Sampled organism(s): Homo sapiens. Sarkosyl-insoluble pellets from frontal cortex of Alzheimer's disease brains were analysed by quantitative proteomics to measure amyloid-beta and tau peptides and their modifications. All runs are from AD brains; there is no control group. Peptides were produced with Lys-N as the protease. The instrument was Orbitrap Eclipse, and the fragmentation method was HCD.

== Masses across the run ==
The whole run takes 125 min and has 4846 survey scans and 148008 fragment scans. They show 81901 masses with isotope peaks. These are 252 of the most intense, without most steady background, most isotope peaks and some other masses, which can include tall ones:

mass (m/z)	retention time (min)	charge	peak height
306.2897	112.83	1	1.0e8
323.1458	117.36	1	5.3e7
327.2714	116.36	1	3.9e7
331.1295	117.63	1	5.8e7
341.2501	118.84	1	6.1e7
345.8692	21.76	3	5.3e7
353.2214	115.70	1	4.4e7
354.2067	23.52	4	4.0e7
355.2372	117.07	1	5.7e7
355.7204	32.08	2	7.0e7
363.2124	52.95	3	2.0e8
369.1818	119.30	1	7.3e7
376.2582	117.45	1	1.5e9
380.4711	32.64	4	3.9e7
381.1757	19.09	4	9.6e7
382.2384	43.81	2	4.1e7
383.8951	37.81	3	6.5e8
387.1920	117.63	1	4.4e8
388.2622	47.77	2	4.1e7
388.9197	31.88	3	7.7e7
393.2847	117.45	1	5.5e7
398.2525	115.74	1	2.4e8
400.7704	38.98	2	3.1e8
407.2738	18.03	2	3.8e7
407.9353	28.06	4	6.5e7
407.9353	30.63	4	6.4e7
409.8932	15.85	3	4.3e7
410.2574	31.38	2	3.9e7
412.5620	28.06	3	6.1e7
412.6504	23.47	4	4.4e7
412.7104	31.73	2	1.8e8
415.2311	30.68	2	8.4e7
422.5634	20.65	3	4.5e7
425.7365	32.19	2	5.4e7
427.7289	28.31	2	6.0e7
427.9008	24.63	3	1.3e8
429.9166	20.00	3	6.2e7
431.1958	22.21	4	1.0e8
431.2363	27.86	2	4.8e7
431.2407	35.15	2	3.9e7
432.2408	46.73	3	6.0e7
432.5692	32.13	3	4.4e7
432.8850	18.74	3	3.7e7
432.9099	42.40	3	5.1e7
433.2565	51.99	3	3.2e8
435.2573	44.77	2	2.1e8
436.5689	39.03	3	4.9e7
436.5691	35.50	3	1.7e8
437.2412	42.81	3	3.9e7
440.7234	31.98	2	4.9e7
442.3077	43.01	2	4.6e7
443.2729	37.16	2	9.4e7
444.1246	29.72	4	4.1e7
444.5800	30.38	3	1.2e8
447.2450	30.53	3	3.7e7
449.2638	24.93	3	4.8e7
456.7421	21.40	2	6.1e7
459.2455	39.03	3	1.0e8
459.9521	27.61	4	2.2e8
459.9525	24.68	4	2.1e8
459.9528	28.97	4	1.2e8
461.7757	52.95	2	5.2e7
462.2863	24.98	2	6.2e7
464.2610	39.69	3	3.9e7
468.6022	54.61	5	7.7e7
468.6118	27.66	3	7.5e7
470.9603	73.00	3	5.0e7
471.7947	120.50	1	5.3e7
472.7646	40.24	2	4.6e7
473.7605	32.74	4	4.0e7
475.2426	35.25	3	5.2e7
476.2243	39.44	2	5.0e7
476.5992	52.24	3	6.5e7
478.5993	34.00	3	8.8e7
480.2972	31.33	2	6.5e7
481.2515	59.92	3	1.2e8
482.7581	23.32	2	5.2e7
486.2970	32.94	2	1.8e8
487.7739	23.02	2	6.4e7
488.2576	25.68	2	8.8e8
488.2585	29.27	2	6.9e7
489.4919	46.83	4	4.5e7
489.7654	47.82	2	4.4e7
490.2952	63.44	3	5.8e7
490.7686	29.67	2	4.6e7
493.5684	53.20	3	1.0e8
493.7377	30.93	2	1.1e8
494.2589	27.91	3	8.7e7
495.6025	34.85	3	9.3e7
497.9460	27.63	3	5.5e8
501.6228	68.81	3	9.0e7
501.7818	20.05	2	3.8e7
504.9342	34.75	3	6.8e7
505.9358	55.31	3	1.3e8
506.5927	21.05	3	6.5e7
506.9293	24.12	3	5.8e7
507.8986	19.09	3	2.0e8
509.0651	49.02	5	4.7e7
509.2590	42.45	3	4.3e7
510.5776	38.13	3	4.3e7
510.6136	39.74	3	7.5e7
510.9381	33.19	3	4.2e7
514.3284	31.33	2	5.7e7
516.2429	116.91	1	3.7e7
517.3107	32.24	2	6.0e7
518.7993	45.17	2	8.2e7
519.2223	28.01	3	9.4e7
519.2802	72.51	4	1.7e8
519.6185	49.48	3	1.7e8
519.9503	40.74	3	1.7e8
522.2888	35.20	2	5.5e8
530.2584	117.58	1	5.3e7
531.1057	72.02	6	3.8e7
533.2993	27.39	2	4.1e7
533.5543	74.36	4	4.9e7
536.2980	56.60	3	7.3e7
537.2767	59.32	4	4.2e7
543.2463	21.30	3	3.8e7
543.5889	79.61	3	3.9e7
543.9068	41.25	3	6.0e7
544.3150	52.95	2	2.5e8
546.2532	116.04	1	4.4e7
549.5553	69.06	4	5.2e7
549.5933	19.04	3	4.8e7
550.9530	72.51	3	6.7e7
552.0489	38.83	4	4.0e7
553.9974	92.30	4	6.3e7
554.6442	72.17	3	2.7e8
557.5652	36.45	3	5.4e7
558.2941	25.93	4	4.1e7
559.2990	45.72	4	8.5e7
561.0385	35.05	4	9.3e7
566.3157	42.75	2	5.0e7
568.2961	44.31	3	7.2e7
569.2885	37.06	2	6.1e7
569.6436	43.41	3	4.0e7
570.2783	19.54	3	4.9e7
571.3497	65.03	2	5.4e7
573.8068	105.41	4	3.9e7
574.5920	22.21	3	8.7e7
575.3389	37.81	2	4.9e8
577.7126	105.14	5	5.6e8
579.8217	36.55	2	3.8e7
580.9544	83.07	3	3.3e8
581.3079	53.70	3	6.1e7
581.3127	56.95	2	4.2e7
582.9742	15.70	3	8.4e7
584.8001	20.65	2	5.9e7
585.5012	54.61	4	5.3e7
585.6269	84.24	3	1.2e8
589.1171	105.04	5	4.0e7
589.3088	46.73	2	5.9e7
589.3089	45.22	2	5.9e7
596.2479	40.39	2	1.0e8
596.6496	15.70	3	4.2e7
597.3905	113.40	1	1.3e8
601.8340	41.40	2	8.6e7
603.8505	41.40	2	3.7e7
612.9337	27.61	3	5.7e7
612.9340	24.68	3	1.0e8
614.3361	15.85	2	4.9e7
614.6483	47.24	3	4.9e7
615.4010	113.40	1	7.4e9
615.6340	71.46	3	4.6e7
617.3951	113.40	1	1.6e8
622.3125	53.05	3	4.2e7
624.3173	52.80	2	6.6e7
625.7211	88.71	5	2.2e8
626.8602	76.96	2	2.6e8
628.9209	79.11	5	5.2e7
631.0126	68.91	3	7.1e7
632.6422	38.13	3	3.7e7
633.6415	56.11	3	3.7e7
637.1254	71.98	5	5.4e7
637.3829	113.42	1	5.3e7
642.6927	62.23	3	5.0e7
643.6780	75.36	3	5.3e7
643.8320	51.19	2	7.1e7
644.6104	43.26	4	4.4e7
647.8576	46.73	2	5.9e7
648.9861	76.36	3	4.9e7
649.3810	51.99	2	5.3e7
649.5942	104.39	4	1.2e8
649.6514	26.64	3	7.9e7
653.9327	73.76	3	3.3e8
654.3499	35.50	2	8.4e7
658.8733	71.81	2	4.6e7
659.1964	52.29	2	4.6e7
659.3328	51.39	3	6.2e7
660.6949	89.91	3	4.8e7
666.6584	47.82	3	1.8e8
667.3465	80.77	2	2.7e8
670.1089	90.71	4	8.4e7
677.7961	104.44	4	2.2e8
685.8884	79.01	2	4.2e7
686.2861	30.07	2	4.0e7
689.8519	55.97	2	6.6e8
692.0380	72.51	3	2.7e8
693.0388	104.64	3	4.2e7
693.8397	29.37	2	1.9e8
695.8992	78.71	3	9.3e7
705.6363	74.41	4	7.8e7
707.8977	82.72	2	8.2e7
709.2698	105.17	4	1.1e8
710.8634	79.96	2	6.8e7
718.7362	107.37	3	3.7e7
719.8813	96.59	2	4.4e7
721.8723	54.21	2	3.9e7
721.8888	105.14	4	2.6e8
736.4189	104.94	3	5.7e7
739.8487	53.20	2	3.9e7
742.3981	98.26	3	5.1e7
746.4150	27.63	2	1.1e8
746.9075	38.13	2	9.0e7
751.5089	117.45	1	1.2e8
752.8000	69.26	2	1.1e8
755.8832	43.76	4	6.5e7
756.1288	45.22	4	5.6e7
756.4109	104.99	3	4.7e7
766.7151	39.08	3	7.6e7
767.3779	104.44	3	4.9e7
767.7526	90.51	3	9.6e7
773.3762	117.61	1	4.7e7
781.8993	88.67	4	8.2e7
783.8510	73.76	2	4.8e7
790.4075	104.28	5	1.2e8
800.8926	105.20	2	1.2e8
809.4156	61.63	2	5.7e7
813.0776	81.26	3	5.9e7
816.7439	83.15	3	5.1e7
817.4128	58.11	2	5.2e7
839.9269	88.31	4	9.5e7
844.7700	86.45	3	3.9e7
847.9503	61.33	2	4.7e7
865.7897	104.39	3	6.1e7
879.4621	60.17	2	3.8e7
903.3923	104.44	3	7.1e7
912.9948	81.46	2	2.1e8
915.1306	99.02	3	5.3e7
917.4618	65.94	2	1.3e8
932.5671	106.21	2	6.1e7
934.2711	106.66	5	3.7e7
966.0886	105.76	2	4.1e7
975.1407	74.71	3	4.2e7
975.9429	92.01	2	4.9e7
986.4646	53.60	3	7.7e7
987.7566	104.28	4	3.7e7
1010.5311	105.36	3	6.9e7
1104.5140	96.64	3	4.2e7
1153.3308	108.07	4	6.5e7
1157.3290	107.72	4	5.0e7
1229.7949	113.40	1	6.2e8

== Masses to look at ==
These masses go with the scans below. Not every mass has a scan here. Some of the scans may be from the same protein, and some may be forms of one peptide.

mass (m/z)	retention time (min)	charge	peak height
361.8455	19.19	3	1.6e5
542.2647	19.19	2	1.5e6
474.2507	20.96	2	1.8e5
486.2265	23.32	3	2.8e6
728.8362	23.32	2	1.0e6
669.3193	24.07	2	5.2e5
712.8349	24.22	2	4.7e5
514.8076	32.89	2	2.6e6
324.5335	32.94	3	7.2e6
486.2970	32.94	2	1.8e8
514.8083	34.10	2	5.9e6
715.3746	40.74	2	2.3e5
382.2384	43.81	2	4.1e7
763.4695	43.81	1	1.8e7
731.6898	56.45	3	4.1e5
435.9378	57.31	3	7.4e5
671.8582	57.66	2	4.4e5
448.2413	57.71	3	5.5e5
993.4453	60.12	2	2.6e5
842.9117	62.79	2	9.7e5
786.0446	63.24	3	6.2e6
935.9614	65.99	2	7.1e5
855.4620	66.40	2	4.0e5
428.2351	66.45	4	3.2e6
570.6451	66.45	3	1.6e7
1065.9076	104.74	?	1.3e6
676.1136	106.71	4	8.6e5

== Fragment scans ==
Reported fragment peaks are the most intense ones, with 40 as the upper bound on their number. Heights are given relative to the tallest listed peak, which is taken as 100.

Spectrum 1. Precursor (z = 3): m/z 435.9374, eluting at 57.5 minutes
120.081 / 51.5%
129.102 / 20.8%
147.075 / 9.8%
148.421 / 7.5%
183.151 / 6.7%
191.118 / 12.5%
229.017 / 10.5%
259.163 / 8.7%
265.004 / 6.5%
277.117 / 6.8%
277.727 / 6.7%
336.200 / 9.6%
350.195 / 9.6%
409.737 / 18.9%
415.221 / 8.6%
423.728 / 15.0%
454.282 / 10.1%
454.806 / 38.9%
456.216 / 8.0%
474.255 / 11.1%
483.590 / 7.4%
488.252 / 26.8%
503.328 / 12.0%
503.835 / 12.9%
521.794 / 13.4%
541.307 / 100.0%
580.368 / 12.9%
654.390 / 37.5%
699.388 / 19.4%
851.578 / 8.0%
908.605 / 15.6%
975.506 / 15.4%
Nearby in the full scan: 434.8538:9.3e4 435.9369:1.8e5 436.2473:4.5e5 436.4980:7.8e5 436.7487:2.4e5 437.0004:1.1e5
Assignments: 147.075: y2; 851.578: b8; 908.605: b9; 454.806: b9^2+; 503.328: b10^2+; 580.368: b12^2+
Best candidate: KGIRAVLLGPPGAG - 0.90

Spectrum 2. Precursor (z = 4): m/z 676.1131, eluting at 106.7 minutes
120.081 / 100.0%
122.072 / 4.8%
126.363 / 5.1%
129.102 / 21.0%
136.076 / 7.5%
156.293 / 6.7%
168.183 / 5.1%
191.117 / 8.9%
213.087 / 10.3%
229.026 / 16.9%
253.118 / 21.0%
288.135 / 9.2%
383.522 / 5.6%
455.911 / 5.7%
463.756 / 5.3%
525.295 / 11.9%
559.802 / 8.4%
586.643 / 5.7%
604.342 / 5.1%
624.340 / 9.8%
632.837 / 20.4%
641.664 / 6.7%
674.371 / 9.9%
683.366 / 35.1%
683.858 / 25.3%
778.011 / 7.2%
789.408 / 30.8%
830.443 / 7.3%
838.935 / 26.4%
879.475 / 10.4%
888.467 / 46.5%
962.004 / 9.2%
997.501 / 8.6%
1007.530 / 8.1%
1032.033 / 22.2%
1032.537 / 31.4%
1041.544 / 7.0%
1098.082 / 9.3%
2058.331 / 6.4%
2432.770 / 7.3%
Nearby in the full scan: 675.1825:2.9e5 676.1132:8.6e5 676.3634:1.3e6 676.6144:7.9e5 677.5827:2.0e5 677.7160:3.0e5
Assignments: 253.118: y2; 525.295: b10^2+; 632.837: b12^2+; 683.366: b13^2+; 455.911: b13^3+; 789.408: b15^2+; 838.935: b16^2+; 888.467: b17^2+; 962.004: b18^2+; 641.664: b18^3+; 559.802: b11-H2O^2+; 674.371: b13-H2O^2+; 879.475: b17-H2O^2+; 1032.033: b20-H2O^2+; 1032.537: b20-NH3^2+; 213.087: internal PD; 120.081: immonium F
Best candidate: KRGIHSAIDASQTPDVVFASILAAFS - 0.90

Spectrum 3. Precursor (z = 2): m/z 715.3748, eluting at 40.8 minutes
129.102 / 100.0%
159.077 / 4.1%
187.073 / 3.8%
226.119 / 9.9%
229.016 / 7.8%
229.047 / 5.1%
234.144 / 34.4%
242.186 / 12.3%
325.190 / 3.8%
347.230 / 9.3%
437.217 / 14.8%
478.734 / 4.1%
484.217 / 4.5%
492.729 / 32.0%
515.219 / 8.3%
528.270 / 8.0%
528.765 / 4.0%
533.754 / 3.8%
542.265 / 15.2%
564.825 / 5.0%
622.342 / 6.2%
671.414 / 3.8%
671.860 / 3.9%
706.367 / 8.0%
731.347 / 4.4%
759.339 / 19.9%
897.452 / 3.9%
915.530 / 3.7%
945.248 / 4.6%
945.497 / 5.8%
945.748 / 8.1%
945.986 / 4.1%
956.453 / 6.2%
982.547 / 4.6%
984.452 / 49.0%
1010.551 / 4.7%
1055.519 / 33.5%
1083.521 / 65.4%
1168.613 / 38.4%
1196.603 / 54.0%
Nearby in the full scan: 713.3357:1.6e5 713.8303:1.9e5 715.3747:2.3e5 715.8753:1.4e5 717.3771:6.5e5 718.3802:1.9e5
Assignments: 234.144: y2; 347.230: y3; 671.414: y6; 915.530: y8; 564.825: y10^2+; 622.342: y11^2+; 187.073: b2; 515.219: b5; 759.339: b7; 984.452: b9; 492.729: b9^2+; 1083.521: b10; 542.265: b10^2+; 1196.603: b11; 484.217: b9-NH3^2+; 533.754: b10-NH3^2+; 159.077: a2; 731.347: a7; 956.453: a9; 1055.519: a10; 1168.613: a11; 706.367: prec-H2O^2+; 226.119: internal PQ; 242.186: internal IK
Best candidate: ADDGRPFPQVIKS - 0.99

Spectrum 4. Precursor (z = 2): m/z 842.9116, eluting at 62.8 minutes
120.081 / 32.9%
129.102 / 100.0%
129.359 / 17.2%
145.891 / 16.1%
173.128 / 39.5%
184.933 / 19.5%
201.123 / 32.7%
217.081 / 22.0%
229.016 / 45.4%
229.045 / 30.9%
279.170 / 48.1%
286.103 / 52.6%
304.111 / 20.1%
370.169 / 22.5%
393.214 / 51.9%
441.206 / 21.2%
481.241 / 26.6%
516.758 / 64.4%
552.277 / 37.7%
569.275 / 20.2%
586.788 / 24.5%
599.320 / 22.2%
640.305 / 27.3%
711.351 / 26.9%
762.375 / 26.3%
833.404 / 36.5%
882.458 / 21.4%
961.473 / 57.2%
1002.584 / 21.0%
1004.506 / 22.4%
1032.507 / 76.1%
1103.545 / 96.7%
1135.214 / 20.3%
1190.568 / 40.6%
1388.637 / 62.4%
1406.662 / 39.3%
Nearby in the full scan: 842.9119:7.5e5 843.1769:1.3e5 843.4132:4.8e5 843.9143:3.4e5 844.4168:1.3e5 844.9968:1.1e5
Assignments: 279.170: y2; 393.214: b3; 762.375: b7; 833.404: b8; 961.473: b10; 481.241: b10^2+; 1032.507: b11; 516.758: b11^2+; 1103.545: b12; 552.277: b12^2+; 1190.568: b13; 1406.662: b15; 586.788: b13-H2O^2+; 1388.637: b15-H2O; 173.128: internal SL-CO; 201.123: internal SL; 217.081: internal SE; 286.103: internal SES-H2O; 304.111: internal SES; 370.169: internal PSGQ; 441.206: internal PSGQA; 120.081: immonium F
Best candidate: KYTPSGQAGAAASESLF - 0.99

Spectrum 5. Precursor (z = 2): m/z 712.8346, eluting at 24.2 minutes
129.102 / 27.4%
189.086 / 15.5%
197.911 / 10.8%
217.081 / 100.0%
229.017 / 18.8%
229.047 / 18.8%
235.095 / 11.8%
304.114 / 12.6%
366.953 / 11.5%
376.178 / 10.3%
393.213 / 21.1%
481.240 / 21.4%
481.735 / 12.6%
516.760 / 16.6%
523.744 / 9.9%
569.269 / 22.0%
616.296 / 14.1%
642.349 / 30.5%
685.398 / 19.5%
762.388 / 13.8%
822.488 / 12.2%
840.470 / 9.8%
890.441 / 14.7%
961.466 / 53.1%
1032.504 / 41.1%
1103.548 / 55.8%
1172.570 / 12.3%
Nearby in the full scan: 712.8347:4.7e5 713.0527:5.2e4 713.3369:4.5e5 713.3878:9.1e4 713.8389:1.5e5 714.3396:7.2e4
Compared with scan 4, this peptide measures about 260.15 Da lighter. Recurring here: scan 4's b3, b7, b10, b10^2+, b11, b11^2+ and b12.
Assignments: 235.095: y2; 393.213: b3; 762.388: b7; 890.441: b9; 961.466: b10; 481.240: b10^2+; 1032.504: b11; 516.760: b11^2+; 1103.548: b12; 217.081: y2-H2O; 304.114: y3-H2O; 1172.570: b13-H2O
Best candidate: KYTPSGQAGAAASES - 0.99

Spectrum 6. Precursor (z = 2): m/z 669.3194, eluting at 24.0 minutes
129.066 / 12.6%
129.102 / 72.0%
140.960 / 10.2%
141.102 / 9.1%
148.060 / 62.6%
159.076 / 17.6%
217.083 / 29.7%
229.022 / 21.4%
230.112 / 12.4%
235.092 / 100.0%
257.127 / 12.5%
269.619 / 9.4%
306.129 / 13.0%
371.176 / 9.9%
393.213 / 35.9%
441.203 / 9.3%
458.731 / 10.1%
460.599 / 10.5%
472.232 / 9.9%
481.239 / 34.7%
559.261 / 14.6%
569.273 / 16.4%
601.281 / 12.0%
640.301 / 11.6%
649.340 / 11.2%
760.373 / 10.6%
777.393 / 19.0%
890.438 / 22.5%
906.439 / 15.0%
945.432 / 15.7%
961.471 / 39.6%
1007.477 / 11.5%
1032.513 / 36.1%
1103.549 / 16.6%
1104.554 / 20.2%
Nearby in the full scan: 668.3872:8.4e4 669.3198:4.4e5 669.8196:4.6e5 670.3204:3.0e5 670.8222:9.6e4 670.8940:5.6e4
Against scan 5, the neutral mass is about 87.03 Da lighter. Shared peaks include that scan's b3, b9, b10, b10^2+, b11 and b12. Moved by the same mass: that scan's y2 to 148.060 (y1 here).
Assignments: 148.060: y1; 235.092: y2; 306.129: y3; 945.432: y11; 393.213: b3; 890.438: b9; 961.471: b10; 481.239: b10^2+; 1032.513: b11; 1103.549: b12; 217.083: y2-H2O; 472.232: b10-H2O^2+; 129.066: internal AG; 159.076: internal AS; 230.112: internal AAS; 257.127: internal GQA; 1104.554: b12 M+1
Best candidate: KYTPSGQAGAAASE - 0.90

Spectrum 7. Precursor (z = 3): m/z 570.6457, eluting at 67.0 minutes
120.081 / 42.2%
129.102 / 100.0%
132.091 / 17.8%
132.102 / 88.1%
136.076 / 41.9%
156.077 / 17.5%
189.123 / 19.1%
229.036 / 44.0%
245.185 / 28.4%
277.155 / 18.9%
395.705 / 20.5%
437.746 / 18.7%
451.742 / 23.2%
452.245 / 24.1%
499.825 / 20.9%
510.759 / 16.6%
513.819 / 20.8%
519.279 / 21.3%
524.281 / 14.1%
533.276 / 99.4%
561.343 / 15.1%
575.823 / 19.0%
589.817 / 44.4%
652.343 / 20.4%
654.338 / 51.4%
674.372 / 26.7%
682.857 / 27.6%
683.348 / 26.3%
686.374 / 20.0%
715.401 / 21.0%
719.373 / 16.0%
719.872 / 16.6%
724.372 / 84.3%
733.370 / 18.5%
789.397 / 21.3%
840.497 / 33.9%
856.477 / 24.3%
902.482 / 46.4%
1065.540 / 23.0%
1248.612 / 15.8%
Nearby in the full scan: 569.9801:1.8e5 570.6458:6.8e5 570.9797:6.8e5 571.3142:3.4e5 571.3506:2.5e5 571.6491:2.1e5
Assignments: 132.102: y1; 245.185: y2; 652.343: b6; 789.397: b7; 902.482: b8; 451.742: b8^2+; 1065.540: b9; 533.276: b9^2+; 589.817: b10^2+; 654.338: b11^2+; 682.857: b12^2+; 733.370: b13^2+; 724.372: b13-H2O^2+; 277.155: internal IY; 519.279: internal IYLE; 136.076: immonium Y; 452.245: b8^2+ M+1
Best candidate: KALSDHHIYLEGTLL - 0.99

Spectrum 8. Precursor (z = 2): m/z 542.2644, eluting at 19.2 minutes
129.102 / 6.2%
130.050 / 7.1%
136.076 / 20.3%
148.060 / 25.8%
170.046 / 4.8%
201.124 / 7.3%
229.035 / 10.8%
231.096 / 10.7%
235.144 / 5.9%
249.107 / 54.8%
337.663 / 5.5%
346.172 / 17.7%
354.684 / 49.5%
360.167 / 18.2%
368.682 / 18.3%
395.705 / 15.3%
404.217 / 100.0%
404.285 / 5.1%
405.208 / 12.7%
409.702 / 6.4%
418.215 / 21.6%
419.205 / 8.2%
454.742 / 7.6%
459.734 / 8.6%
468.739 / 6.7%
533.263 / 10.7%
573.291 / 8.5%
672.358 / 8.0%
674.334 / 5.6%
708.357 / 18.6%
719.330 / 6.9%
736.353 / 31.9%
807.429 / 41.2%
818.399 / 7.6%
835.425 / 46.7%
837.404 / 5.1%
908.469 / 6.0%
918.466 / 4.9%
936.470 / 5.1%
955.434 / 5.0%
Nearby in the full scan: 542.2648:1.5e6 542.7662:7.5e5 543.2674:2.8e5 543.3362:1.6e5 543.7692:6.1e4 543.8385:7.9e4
Assignments: 148.060: y1; 249.107: y2; 955.434: y7; 573.291: b4; 736.353: b5; 368.682: b5^2+; 835.425: b6; 418.215: b6^2+; 936.470: b7; 468.739: b7^2+; 130.050: y1-H2O; 231.096: y2-H2O; 719.330: b5-NH3; 360.167: b5-NH3^2+; 818.399: b6-NH3; 409.702: b6-NH3^2+; 918.466: b7-H2O; 459.734: b7-H2O^2+; 708.357: a5; 807.429: a6; 908.469: a7; 533.263: prec-H2O^2+; 201.124: internal VT; 136.076: immonium Y
Best candidate: KRC(cam)QYVTE - 0.99

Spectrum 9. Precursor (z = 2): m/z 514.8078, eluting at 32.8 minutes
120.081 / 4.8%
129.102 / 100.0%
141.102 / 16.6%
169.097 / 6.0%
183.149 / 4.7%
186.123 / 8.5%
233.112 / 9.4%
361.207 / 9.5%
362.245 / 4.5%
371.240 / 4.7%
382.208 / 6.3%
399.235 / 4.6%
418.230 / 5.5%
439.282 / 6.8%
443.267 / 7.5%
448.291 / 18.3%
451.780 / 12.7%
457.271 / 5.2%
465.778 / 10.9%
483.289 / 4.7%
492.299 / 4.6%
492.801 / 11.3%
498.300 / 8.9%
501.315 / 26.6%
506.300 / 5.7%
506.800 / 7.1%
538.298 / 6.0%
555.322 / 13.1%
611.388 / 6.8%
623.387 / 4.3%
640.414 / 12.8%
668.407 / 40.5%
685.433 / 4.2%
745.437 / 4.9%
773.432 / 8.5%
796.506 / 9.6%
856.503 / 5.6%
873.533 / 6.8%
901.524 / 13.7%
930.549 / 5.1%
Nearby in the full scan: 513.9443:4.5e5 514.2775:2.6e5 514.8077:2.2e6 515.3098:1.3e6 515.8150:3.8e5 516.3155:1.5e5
Assignments: -
Best candidate: unassigned

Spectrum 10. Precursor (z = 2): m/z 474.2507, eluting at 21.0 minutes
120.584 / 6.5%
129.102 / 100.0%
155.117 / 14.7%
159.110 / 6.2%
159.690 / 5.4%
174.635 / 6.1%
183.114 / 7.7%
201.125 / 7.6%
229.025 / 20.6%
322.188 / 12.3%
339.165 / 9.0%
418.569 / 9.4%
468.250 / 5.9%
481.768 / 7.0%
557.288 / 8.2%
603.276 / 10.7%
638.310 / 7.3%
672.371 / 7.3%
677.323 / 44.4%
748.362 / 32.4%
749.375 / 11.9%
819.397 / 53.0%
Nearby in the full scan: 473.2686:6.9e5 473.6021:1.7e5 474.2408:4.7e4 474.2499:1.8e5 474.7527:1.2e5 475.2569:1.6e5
Assignments: 322.188: y2; 677.323: y5; 339.165: y5^2+; 748.362: y6; 819.397: y7; 183.114: b2-NH3
Best candidate: KAAPEEFR - 0.99

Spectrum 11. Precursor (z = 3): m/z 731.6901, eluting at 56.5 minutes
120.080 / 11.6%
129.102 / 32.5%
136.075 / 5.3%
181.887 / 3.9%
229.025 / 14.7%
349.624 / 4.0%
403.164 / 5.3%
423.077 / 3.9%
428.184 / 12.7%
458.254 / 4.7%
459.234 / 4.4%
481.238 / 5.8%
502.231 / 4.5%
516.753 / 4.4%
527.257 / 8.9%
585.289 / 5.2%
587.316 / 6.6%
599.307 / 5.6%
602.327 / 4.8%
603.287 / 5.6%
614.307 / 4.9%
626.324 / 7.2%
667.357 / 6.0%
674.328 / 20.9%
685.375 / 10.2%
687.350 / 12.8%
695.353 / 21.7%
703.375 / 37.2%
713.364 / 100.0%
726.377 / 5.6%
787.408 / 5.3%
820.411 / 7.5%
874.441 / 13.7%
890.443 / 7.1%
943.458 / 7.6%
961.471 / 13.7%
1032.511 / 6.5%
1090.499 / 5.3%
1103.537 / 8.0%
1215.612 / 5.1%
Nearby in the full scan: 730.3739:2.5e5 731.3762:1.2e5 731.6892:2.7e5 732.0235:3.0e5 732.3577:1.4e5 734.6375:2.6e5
Against scan 4, the neutral mass is about 508.24 Da heavier. Shared peaks include that scan's b10, b10^2+, b11, b11^2+ and b12. Moved by the same mass: scan 4's y2 to 787.408 (y7 here).
Assignments: 428.184: y4; 527.257: y5; 674.328: y6; 787.408: y7; 874.441: y8; 1090.499: y10; 890.443: b9; 961.471: b10; 481.238: b10^2+; 1032.511: b11; 516.753: b11^2+; 1103.537: b12; 943.458: b10-H2O; 120.080: immonium F; 136.075: immonium Y
Best candidate: KYTPSGQAGAAASESLFVSNHA - 0.90

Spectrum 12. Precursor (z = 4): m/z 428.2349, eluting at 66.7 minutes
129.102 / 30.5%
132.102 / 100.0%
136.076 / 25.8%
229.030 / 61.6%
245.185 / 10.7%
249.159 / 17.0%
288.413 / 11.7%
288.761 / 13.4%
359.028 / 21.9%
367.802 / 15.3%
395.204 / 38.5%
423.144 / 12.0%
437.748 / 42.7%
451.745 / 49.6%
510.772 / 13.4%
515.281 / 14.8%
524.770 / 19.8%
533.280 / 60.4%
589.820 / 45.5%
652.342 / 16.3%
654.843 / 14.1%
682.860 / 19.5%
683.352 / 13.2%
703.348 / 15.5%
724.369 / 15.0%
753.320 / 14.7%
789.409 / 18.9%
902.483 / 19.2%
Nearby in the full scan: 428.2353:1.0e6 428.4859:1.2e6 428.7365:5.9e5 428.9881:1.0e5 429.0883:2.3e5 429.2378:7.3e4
The same neutral mass as scan 7, in a different charge state and at about the same time. The peaks in common include that scan's b7, b8, b8^2+, b9^2+, b10^2+, b12^2+, y1 and y2.
Assignments: 132.102: y1; 245.185: y2; 515.281: b5; 652.342: b6; 789.409: b7; 395.204: b7^2+; 902.483: b8; 451.745: b8^2+; 533.280: b9^2+; 589.820: b10^2+; 682.860: b12^2+; 524.770: b9-NH3^2+; 724.369: b13-H2O^2+; 136.076: immonium Y
Best candidate: KALSDHHIYLEGTLL - 0.99

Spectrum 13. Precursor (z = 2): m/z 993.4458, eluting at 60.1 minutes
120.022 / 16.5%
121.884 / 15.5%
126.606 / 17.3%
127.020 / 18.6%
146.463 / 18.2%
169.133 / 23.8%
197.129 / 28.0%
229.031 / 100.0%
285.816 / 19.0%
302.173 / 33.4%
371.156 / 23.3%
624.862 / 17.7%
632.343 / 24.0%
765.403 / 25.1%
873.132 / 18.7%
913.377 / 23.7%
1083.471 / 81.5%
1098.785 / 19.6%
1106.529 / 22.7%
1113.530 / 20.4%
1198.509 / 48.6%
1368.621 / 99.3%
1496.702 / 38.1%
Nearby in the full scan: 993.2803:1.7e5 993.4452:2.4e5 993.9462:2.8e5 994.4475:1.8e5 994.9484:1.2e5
Assignments: 913.377: y7; 1083.471: y9; 1198.509: y10; 1368.621: y12; 1496.702: y13; 371.156: b4-H2O
Best candidate: GETTTQGLDGLSERC(cam)AQY - 0.90

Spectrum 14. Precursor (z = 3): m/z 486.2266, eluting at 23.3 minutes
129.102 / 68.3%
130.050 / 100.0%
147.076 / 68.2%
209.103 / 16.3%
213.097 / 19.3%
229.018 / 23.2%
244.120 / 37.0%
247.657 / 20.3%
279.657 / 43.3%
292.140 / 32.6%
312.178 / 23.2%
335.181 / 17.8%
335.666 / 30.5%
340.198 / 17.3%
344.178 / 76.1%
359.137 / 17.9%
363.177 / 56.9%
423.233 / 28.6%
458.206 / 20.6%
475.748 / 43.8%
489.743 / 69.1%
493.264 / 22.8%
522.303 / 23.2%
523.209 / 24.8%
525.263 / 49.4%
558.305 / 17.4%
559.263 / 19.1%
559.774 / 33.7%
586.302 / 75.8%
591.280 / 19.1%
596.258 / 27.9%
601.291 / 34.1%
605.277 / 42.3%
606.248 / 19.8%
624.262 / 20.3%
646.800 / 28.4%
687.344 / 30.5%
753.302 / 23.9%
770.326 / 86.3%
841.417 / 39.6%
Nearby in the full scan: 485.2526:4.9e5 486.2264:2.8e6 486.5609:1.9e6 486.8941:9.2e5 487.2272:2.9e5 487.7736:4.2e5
Assignments: 147.076: y1; 770.326: y7; 340.198: b3; 244.120: b4^2+; 586.302: b5; 687.344: b6; 344.178: b6^2+; 841.417: b8; 489.743: b9^2+; 525.263: b10^2+; 605.277: b11^2+; 130.050: y1-NH3; 753.302: y7-NH3; 423.233: b4-CH4SO; 522.303: b5-CH4SO; 335.666: b6-NH3^2+; 646.800: b12-H2O^2+; 558.305: a5; 209.103: internal HA; 292.140: internal PGH; 359.137: internal PNM(ox); 363.177: internal PGHA; 458.206: internal PNM(ox)V; 523.209: internal PGHAC(cam)
Best candidate: KPNM(ox)VTPGHAC(cam)TQ - 0.99

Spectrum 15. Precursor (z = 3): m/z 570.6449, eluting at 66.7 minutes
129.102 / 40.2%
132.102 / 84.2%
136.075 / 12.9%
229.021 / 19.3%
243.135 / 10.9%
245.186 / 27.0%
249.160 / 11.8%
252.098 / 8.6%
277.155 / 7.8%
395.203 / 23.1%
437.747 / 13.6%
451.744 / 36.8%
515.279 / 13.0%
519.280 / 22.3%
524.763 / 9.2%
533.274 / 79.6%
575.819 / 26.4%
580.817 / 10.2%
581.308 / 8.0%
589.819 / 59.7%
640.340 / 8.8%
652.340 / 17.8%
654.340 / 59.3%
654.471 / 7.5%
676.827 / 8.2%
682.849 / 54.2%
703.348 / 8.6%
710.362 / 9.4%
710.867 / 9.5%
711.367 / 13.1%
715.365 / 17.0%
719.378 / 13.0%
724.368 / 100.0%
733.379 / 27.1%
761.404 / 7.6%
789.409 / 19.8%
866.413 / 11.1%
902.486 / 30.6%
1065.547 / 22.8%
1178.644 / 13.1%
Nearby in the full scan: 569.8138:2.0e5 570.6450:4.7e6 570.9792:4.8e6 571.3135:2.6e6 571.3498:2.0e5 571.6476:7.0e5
Same neutral mass as scan 12, in a different charge state and at about the same time. Recurring here: scan 12's b7^2+, b8, b8^2+, b9^2+, b10^2+, b12^2+, y1 and y2.
Assignments: 132.102: y1; 245.186: y2; 515.279: b5; 652.340: b6; 789.409: b7; 395.203: b7^2+; 902.486: b8; 451.744: b8^2+; 1065.547: b9; 533.274: b9^2+; 1178.644: b10; 589.819: b10^2+; 654.340: b11^2+; 682.849: b12^2+; 733.379: b13^2+; 524.763: b9-NH3^2+; 580.817: b10-H2O^2+; 581.308: b10-NH3^2+; 724.368: b13-H2O^2+; 761.404: a7; 243.135: internal LE; 249.160: internal IY-CO; 277.155: internal IY; 519.280: internal IYLE; 136.075: immonium Y
Best candidate: KALSDHHIYLEGTLL - 0.99

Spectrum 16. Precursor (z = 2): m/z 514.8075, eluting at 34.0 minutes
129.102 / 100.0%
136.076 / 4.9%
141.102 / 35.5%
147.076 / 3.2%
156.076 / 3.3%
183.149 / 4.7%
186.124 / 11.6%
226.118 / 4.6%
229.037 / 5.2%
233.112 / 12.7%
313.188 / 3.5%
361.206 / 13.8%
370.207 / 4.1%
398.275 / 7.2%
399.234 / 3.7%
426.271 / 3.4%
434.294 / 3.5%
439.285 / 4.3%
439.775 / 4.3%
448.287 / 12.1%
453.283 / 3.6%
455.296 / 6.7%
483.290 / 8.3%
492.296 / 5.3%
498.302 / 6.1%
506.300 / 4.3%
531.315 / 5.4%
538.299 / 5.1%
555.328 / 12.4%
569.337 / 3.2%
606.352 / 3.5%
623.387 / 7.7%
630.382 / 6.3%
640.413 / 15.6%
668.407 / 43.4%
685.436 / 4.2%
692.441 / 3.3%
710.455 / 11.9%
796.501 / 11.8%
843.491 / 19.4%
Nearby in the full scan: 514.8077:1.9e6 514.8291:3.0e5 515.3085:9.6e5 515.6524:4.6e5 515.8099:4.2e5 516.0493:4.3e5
Assignments: 233.112: y2; 361.206: y3; 531.315: y5; 630.382: y6; 843.491: y9; 186.124: b1; 399.234: b4; 498.302: b5; 555.328: b6; 668.407: b7; 796.501: b8; 448.287: b9^2+; 226.118: b2-NH3; 538.299: b6-NH3; 439.285: b9-H2O^2+; 439.775: b9-NH3^2+; 640.413: a7; 506.300: prec-NH3^2+; 313.188: internal GGVV; 398.275: internal VGIK
Best candidate: (cam)-KGGVVGIKVD - 0.50; K(cam)GGVVGIKVD - 0.15
The fragments leave the site open.

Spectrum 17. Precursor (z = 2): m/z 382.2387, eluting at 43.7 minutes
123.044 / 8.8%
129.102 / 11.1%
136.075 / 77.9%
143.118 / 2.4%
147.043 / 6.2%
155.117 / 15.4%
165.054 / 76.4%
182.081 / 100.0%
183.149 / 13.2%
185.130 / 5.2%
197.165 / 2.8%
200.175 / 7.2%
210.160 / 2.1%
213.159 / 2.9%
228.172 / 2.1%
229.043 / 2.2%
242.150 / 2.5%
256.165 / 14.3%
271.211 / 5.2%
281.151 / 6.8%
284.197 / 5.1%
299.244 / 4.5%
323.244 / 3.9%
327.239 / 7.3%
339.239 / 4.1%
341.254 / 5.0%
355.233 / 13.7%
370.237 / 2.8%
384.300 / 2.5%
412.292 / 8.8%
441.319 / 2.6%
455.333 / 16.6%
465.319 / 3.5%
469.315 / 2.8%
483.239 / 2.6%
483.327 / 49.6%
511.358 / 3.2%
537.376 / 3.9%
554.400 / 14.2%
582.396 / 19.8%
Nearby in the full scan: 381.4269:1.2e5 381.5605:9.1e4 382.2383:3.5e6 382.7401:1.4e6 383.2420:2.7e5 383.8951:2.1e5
Assignments: 182.081: y1; 281.151: y2; 228.172: b2; 341.254: b3; 412.292: b4; 483.327: b5; 582.396: b6; 210.160: b2-H2O; 323.244: b3-H2O; 465.319: b5-H2O; 200.175: a2; 455.333: a5; 554.400: a6; 185.130: internal LA; 213.159: internal VL; 242.150: internal AAV; 256.165: internal LAA; 284.197: internal VLA; 355.233: internal VLAA; 136.075: immonium Y
Best candidate: KVLAAVY - 0.99

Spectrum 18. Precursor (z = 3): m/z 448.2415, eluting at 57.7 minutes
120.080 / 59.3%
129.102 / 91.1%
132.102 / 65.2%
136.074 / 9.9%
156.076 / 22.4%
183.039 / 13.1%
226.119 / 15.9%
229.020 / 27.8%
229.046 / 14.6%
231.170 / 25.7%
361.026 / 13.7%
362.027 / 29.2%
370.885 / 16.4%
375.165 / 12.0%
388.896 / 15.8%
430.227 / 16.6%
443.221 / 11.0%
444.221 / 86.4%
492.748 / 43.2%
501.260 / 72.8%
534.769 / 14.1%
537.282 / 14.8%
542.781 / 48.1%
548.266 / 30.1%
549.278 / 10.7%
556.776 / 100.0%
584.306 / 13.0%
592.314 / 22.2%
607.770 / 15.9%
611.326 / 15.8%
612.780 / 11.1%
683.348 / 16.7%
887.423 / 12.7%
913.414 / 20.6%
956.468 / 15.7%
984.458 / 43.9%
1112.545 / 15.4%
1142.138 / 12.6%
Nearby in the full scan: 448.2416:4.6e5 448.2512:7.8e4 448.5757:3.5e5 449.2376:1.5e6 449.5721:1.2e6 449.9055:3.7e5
Assignments: 132.102: y1; 231.170: y2; 444.221: b8^2+; 492.748: b9^2+; 1112.545: b10; 556.776: b10^2+; 548.266: b10-NH3^2+; 120.080: immonium F
Best candidate: KADDGRPFPQVI - 0.90

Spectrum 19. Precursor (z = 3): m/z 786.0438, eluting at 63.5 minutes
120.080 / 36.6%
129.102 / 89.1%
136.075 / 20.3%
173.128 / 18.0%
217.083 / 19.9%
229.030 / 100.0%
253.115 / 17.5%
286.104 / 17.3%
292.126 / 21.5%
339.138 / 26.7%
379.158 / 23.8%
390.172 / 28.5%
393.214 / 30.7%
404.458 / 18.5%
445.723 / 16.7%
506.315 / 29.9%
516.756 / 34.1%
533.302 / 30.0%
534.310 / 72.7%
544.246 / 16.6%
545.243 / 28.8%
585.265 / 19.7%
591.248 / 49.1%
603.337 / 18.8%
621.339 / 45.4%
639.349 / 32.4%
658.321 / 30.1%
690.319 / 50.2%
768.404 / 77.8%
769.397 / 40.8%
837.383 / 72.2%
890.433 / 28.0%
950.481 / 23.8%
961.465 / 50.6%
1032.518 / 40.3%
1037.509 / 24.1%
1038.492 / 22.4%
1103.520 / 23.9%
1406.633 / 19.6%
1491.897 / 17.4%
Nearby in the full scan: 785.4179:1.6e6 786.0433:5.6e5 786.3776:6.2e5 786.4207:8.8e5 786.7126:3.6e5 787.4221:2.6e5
Compared with scan 11, this peptide measures about 163.06 Da heavier. Shared peaks include that scan's b9, b10, b11 and b11^2+. Moved by the same mass: that scan's y4 to 591.248 (y5 here), y5 to 690.319 (y6 here), y6 to 837.383 (y7 here), y7 to 950.481 (y8 here), y8 to 1037.509 (y9 here).
Assignments: 253.115: y2; 390.172: y3; 591.248: y5; 690.319: y6; 837.383: y7; 950.481: y8; 1037.509: y9; 393.214: b3; 890.433: b9; 445.723: b9^2+; 961.465: b10; 1032.518: b11; 516.756: b11^2+; 1406.633: b15; 339.138: internal SNH; 120.080: immonium F; 136.075: immonium Y
Best candidate: KYTPSGQAGAAASESLFVSNHAY - 0.99

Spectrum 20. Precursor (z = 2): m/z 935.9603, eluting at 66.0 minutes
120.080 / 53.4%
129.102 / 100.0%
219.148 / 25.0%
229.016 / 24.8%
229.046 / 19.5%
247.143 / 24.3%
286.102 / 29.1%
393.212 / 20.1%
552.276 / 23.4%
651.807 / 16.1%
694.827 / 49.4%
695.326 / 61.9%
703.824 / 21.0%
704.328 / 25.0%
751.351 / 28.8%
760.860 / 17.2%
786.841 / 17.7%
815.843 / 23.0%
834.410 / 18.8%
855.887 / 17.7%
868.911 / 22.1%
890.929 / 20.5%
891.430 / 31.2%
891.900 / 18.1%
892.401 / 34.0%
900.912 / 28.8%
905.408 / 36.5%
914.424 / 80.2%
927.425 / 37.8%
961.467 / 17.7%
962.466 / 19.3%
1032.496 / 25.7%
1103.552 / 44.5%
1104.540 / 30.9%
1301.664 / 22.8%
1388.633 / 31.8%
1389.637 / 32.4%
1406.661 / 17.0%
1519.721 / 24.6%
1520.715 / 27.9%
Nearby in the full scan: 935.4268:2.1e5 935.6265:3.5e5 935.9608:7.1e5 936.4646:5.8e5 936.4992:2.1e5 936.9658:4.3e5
Against scan 4, this peptide measures about 186.10 Da heavier. Recurring here: scan 4's b3, b10, b11, b12, b12^2+ and b15.
Assignments: 393.212: b3; 961.467: b10; 1032.496: b11; 1103.552: b12; 552.276: b12^2+; 1406.661: b15; 703.824: b15^2+; 1519.721: b16; 651.807: b14-NH3^2+; 1388.633: b15-H2O; 1389.637: b15-NH3; 694.827: b15-H2O^2+; 695.326: b15-NH3^2+; 751.351: b16-H2O^2+; 120.080: immonium F; 704.328: b15^2+ M+1; 962.466: b10 M+1; 1520.715: b16 M+1
Best candidate: KYTPSGQAGAAASESLFVS - 0.90

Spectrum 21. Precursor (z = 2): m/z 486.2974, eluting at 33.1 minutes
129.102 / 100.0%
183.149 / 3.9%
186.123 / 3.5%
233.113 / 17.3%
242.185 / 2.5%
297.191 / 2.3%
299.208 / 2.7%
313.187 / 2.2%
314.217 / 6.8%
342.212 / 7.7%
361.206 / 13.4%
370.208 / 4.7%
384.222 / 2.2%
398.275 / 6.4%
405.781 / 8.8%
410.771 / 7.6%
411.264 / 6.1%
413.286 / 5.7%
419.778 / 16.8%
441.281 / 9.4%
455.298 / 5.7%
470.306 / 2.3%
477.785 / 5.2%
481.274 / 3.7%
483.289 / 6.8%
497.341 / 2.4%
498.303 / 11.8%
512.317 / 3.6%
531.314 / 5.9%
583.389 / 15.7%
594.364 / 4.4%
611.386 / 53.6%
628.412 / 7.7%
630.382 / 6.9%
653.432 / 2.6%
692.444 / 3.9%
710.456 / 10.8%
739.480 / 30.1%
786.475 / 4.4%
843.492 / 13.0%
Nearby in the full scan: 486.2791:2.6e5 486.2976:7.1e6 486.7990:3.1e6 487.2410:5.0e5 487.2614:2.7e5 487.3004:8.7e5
Assignments: 233.113: y2; 361.206: y3; 531.314: y5; 630.382: y6; 786.475: y8; 843.492: y9; 186.123: b2; 342.212: b4; 441.281: b5; 498.303: b6; 611.386: b7; 739.480: b8; 419.778: b9^2+; 481.274: b6-NH3; 594.364: b7-NH3; 297.191: b7-H2O^2+; 410.771: b9-H2O^2+; 411.264: b9-NH3^2+; 314.217: a4; 413.286: a5; 470.306: a6; 583.389: a7; 477.785: prec-NH3^2+; 242.185: internal IK; 299.208: internal GIK; 313.187: internal GGVV; 398.275: internal VGIK
Best candidate: KGGVVGIKVD - 0.99

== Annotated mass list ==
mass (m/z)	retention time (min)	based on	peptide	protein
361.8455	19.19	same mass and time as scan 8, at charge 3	KRC(cam)QYVTE	ALDOA (or a close relative)
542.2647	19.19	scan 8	KRC(cam)QYVTE	ALDOA (or a close relative)
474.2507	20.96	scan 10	KAAPEEFR	IGBP1
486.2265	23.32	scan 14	KPNM(ox)VTPGHAC(cam)TQ	ALDOA
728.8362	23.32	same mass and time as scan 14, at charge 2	KPNM(ox)VTPGHAC(cam)TQ	ALDOA
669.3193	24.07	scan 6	KYTPSGQAGAAASE	ALDOA
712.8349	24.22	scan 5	KYTPSGQAGAAASES	ALDOA
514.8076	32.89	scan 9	unlabelled	-
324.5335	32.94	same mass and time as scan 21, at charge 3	KGGVVGIKVD	ALDOA
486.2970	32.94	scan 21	KGGVVGIKVD	ALDOA
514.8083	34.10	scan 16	(cam)-KGGVVGIKVD (uncertain)	ALDOA, if the peptide is right
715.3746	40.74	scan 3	ADDGRPFPQVIKS	ALDOA
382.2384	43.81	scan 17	KVLAAVY	ALDOA (or a close relative)
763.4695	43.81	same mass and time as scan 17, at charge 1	KVLAAVY	ALDOA (or a close relative)
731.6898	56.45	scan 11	KYTPSGQAGAAASESLFVSNHA	ALDOA
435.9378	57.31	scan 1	KGIRAVLLGPPGAG	AK2
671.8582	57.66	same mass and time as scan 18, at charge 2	KADDGRPFPQVI	ALDOA
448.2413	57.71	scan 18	KADDGRPFPQVI	ALDOA
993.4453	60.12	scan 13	GETTTQGLDGLSERC(cam)AQY	ALDOA (or a close relative)
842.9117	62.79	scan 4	KYTPSGQAGAAASESLF	ALDOA
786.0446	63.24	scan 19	KYTPSGQAGAAASESLFVSNHAY	ALDOA
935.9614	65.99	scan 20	KYTPSGQAGAAASESLFVS	ALDOA
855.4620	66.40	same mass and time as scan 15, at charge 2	KALSDHHIYLEGTLL	ALDOA
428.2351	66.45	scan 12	KALSDHHIYLEGTLL	ALDOA
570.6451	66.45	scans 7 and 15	KALSDHHIYLEGTLL	ALDOA
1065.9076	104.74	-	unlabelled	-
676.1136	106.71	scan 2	KRGIHSAIDASQTPDVVFASILAAFS	AK2

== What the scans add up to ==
- Scans 1 and 2: 2 peptides of Adenylate kinase 2, mitochondrial (AK2, P54819). These scans cover residues 14-27 and 203-228 of its 239 residues.
- Scans 3, 4, 5, 6, 7, 8, 11, 12, 13, 14, 15, 17, 18, 19, 20 and 21: 14 peptides of Fructose-bisphosphate aldolase A (ALDOA, P04075). These scans cover residues 87-110, 121-138, 200-242 and 342-364 of its 364 residues. 3 of the peptides could also come from a close relative. Scan 16 may belong here too.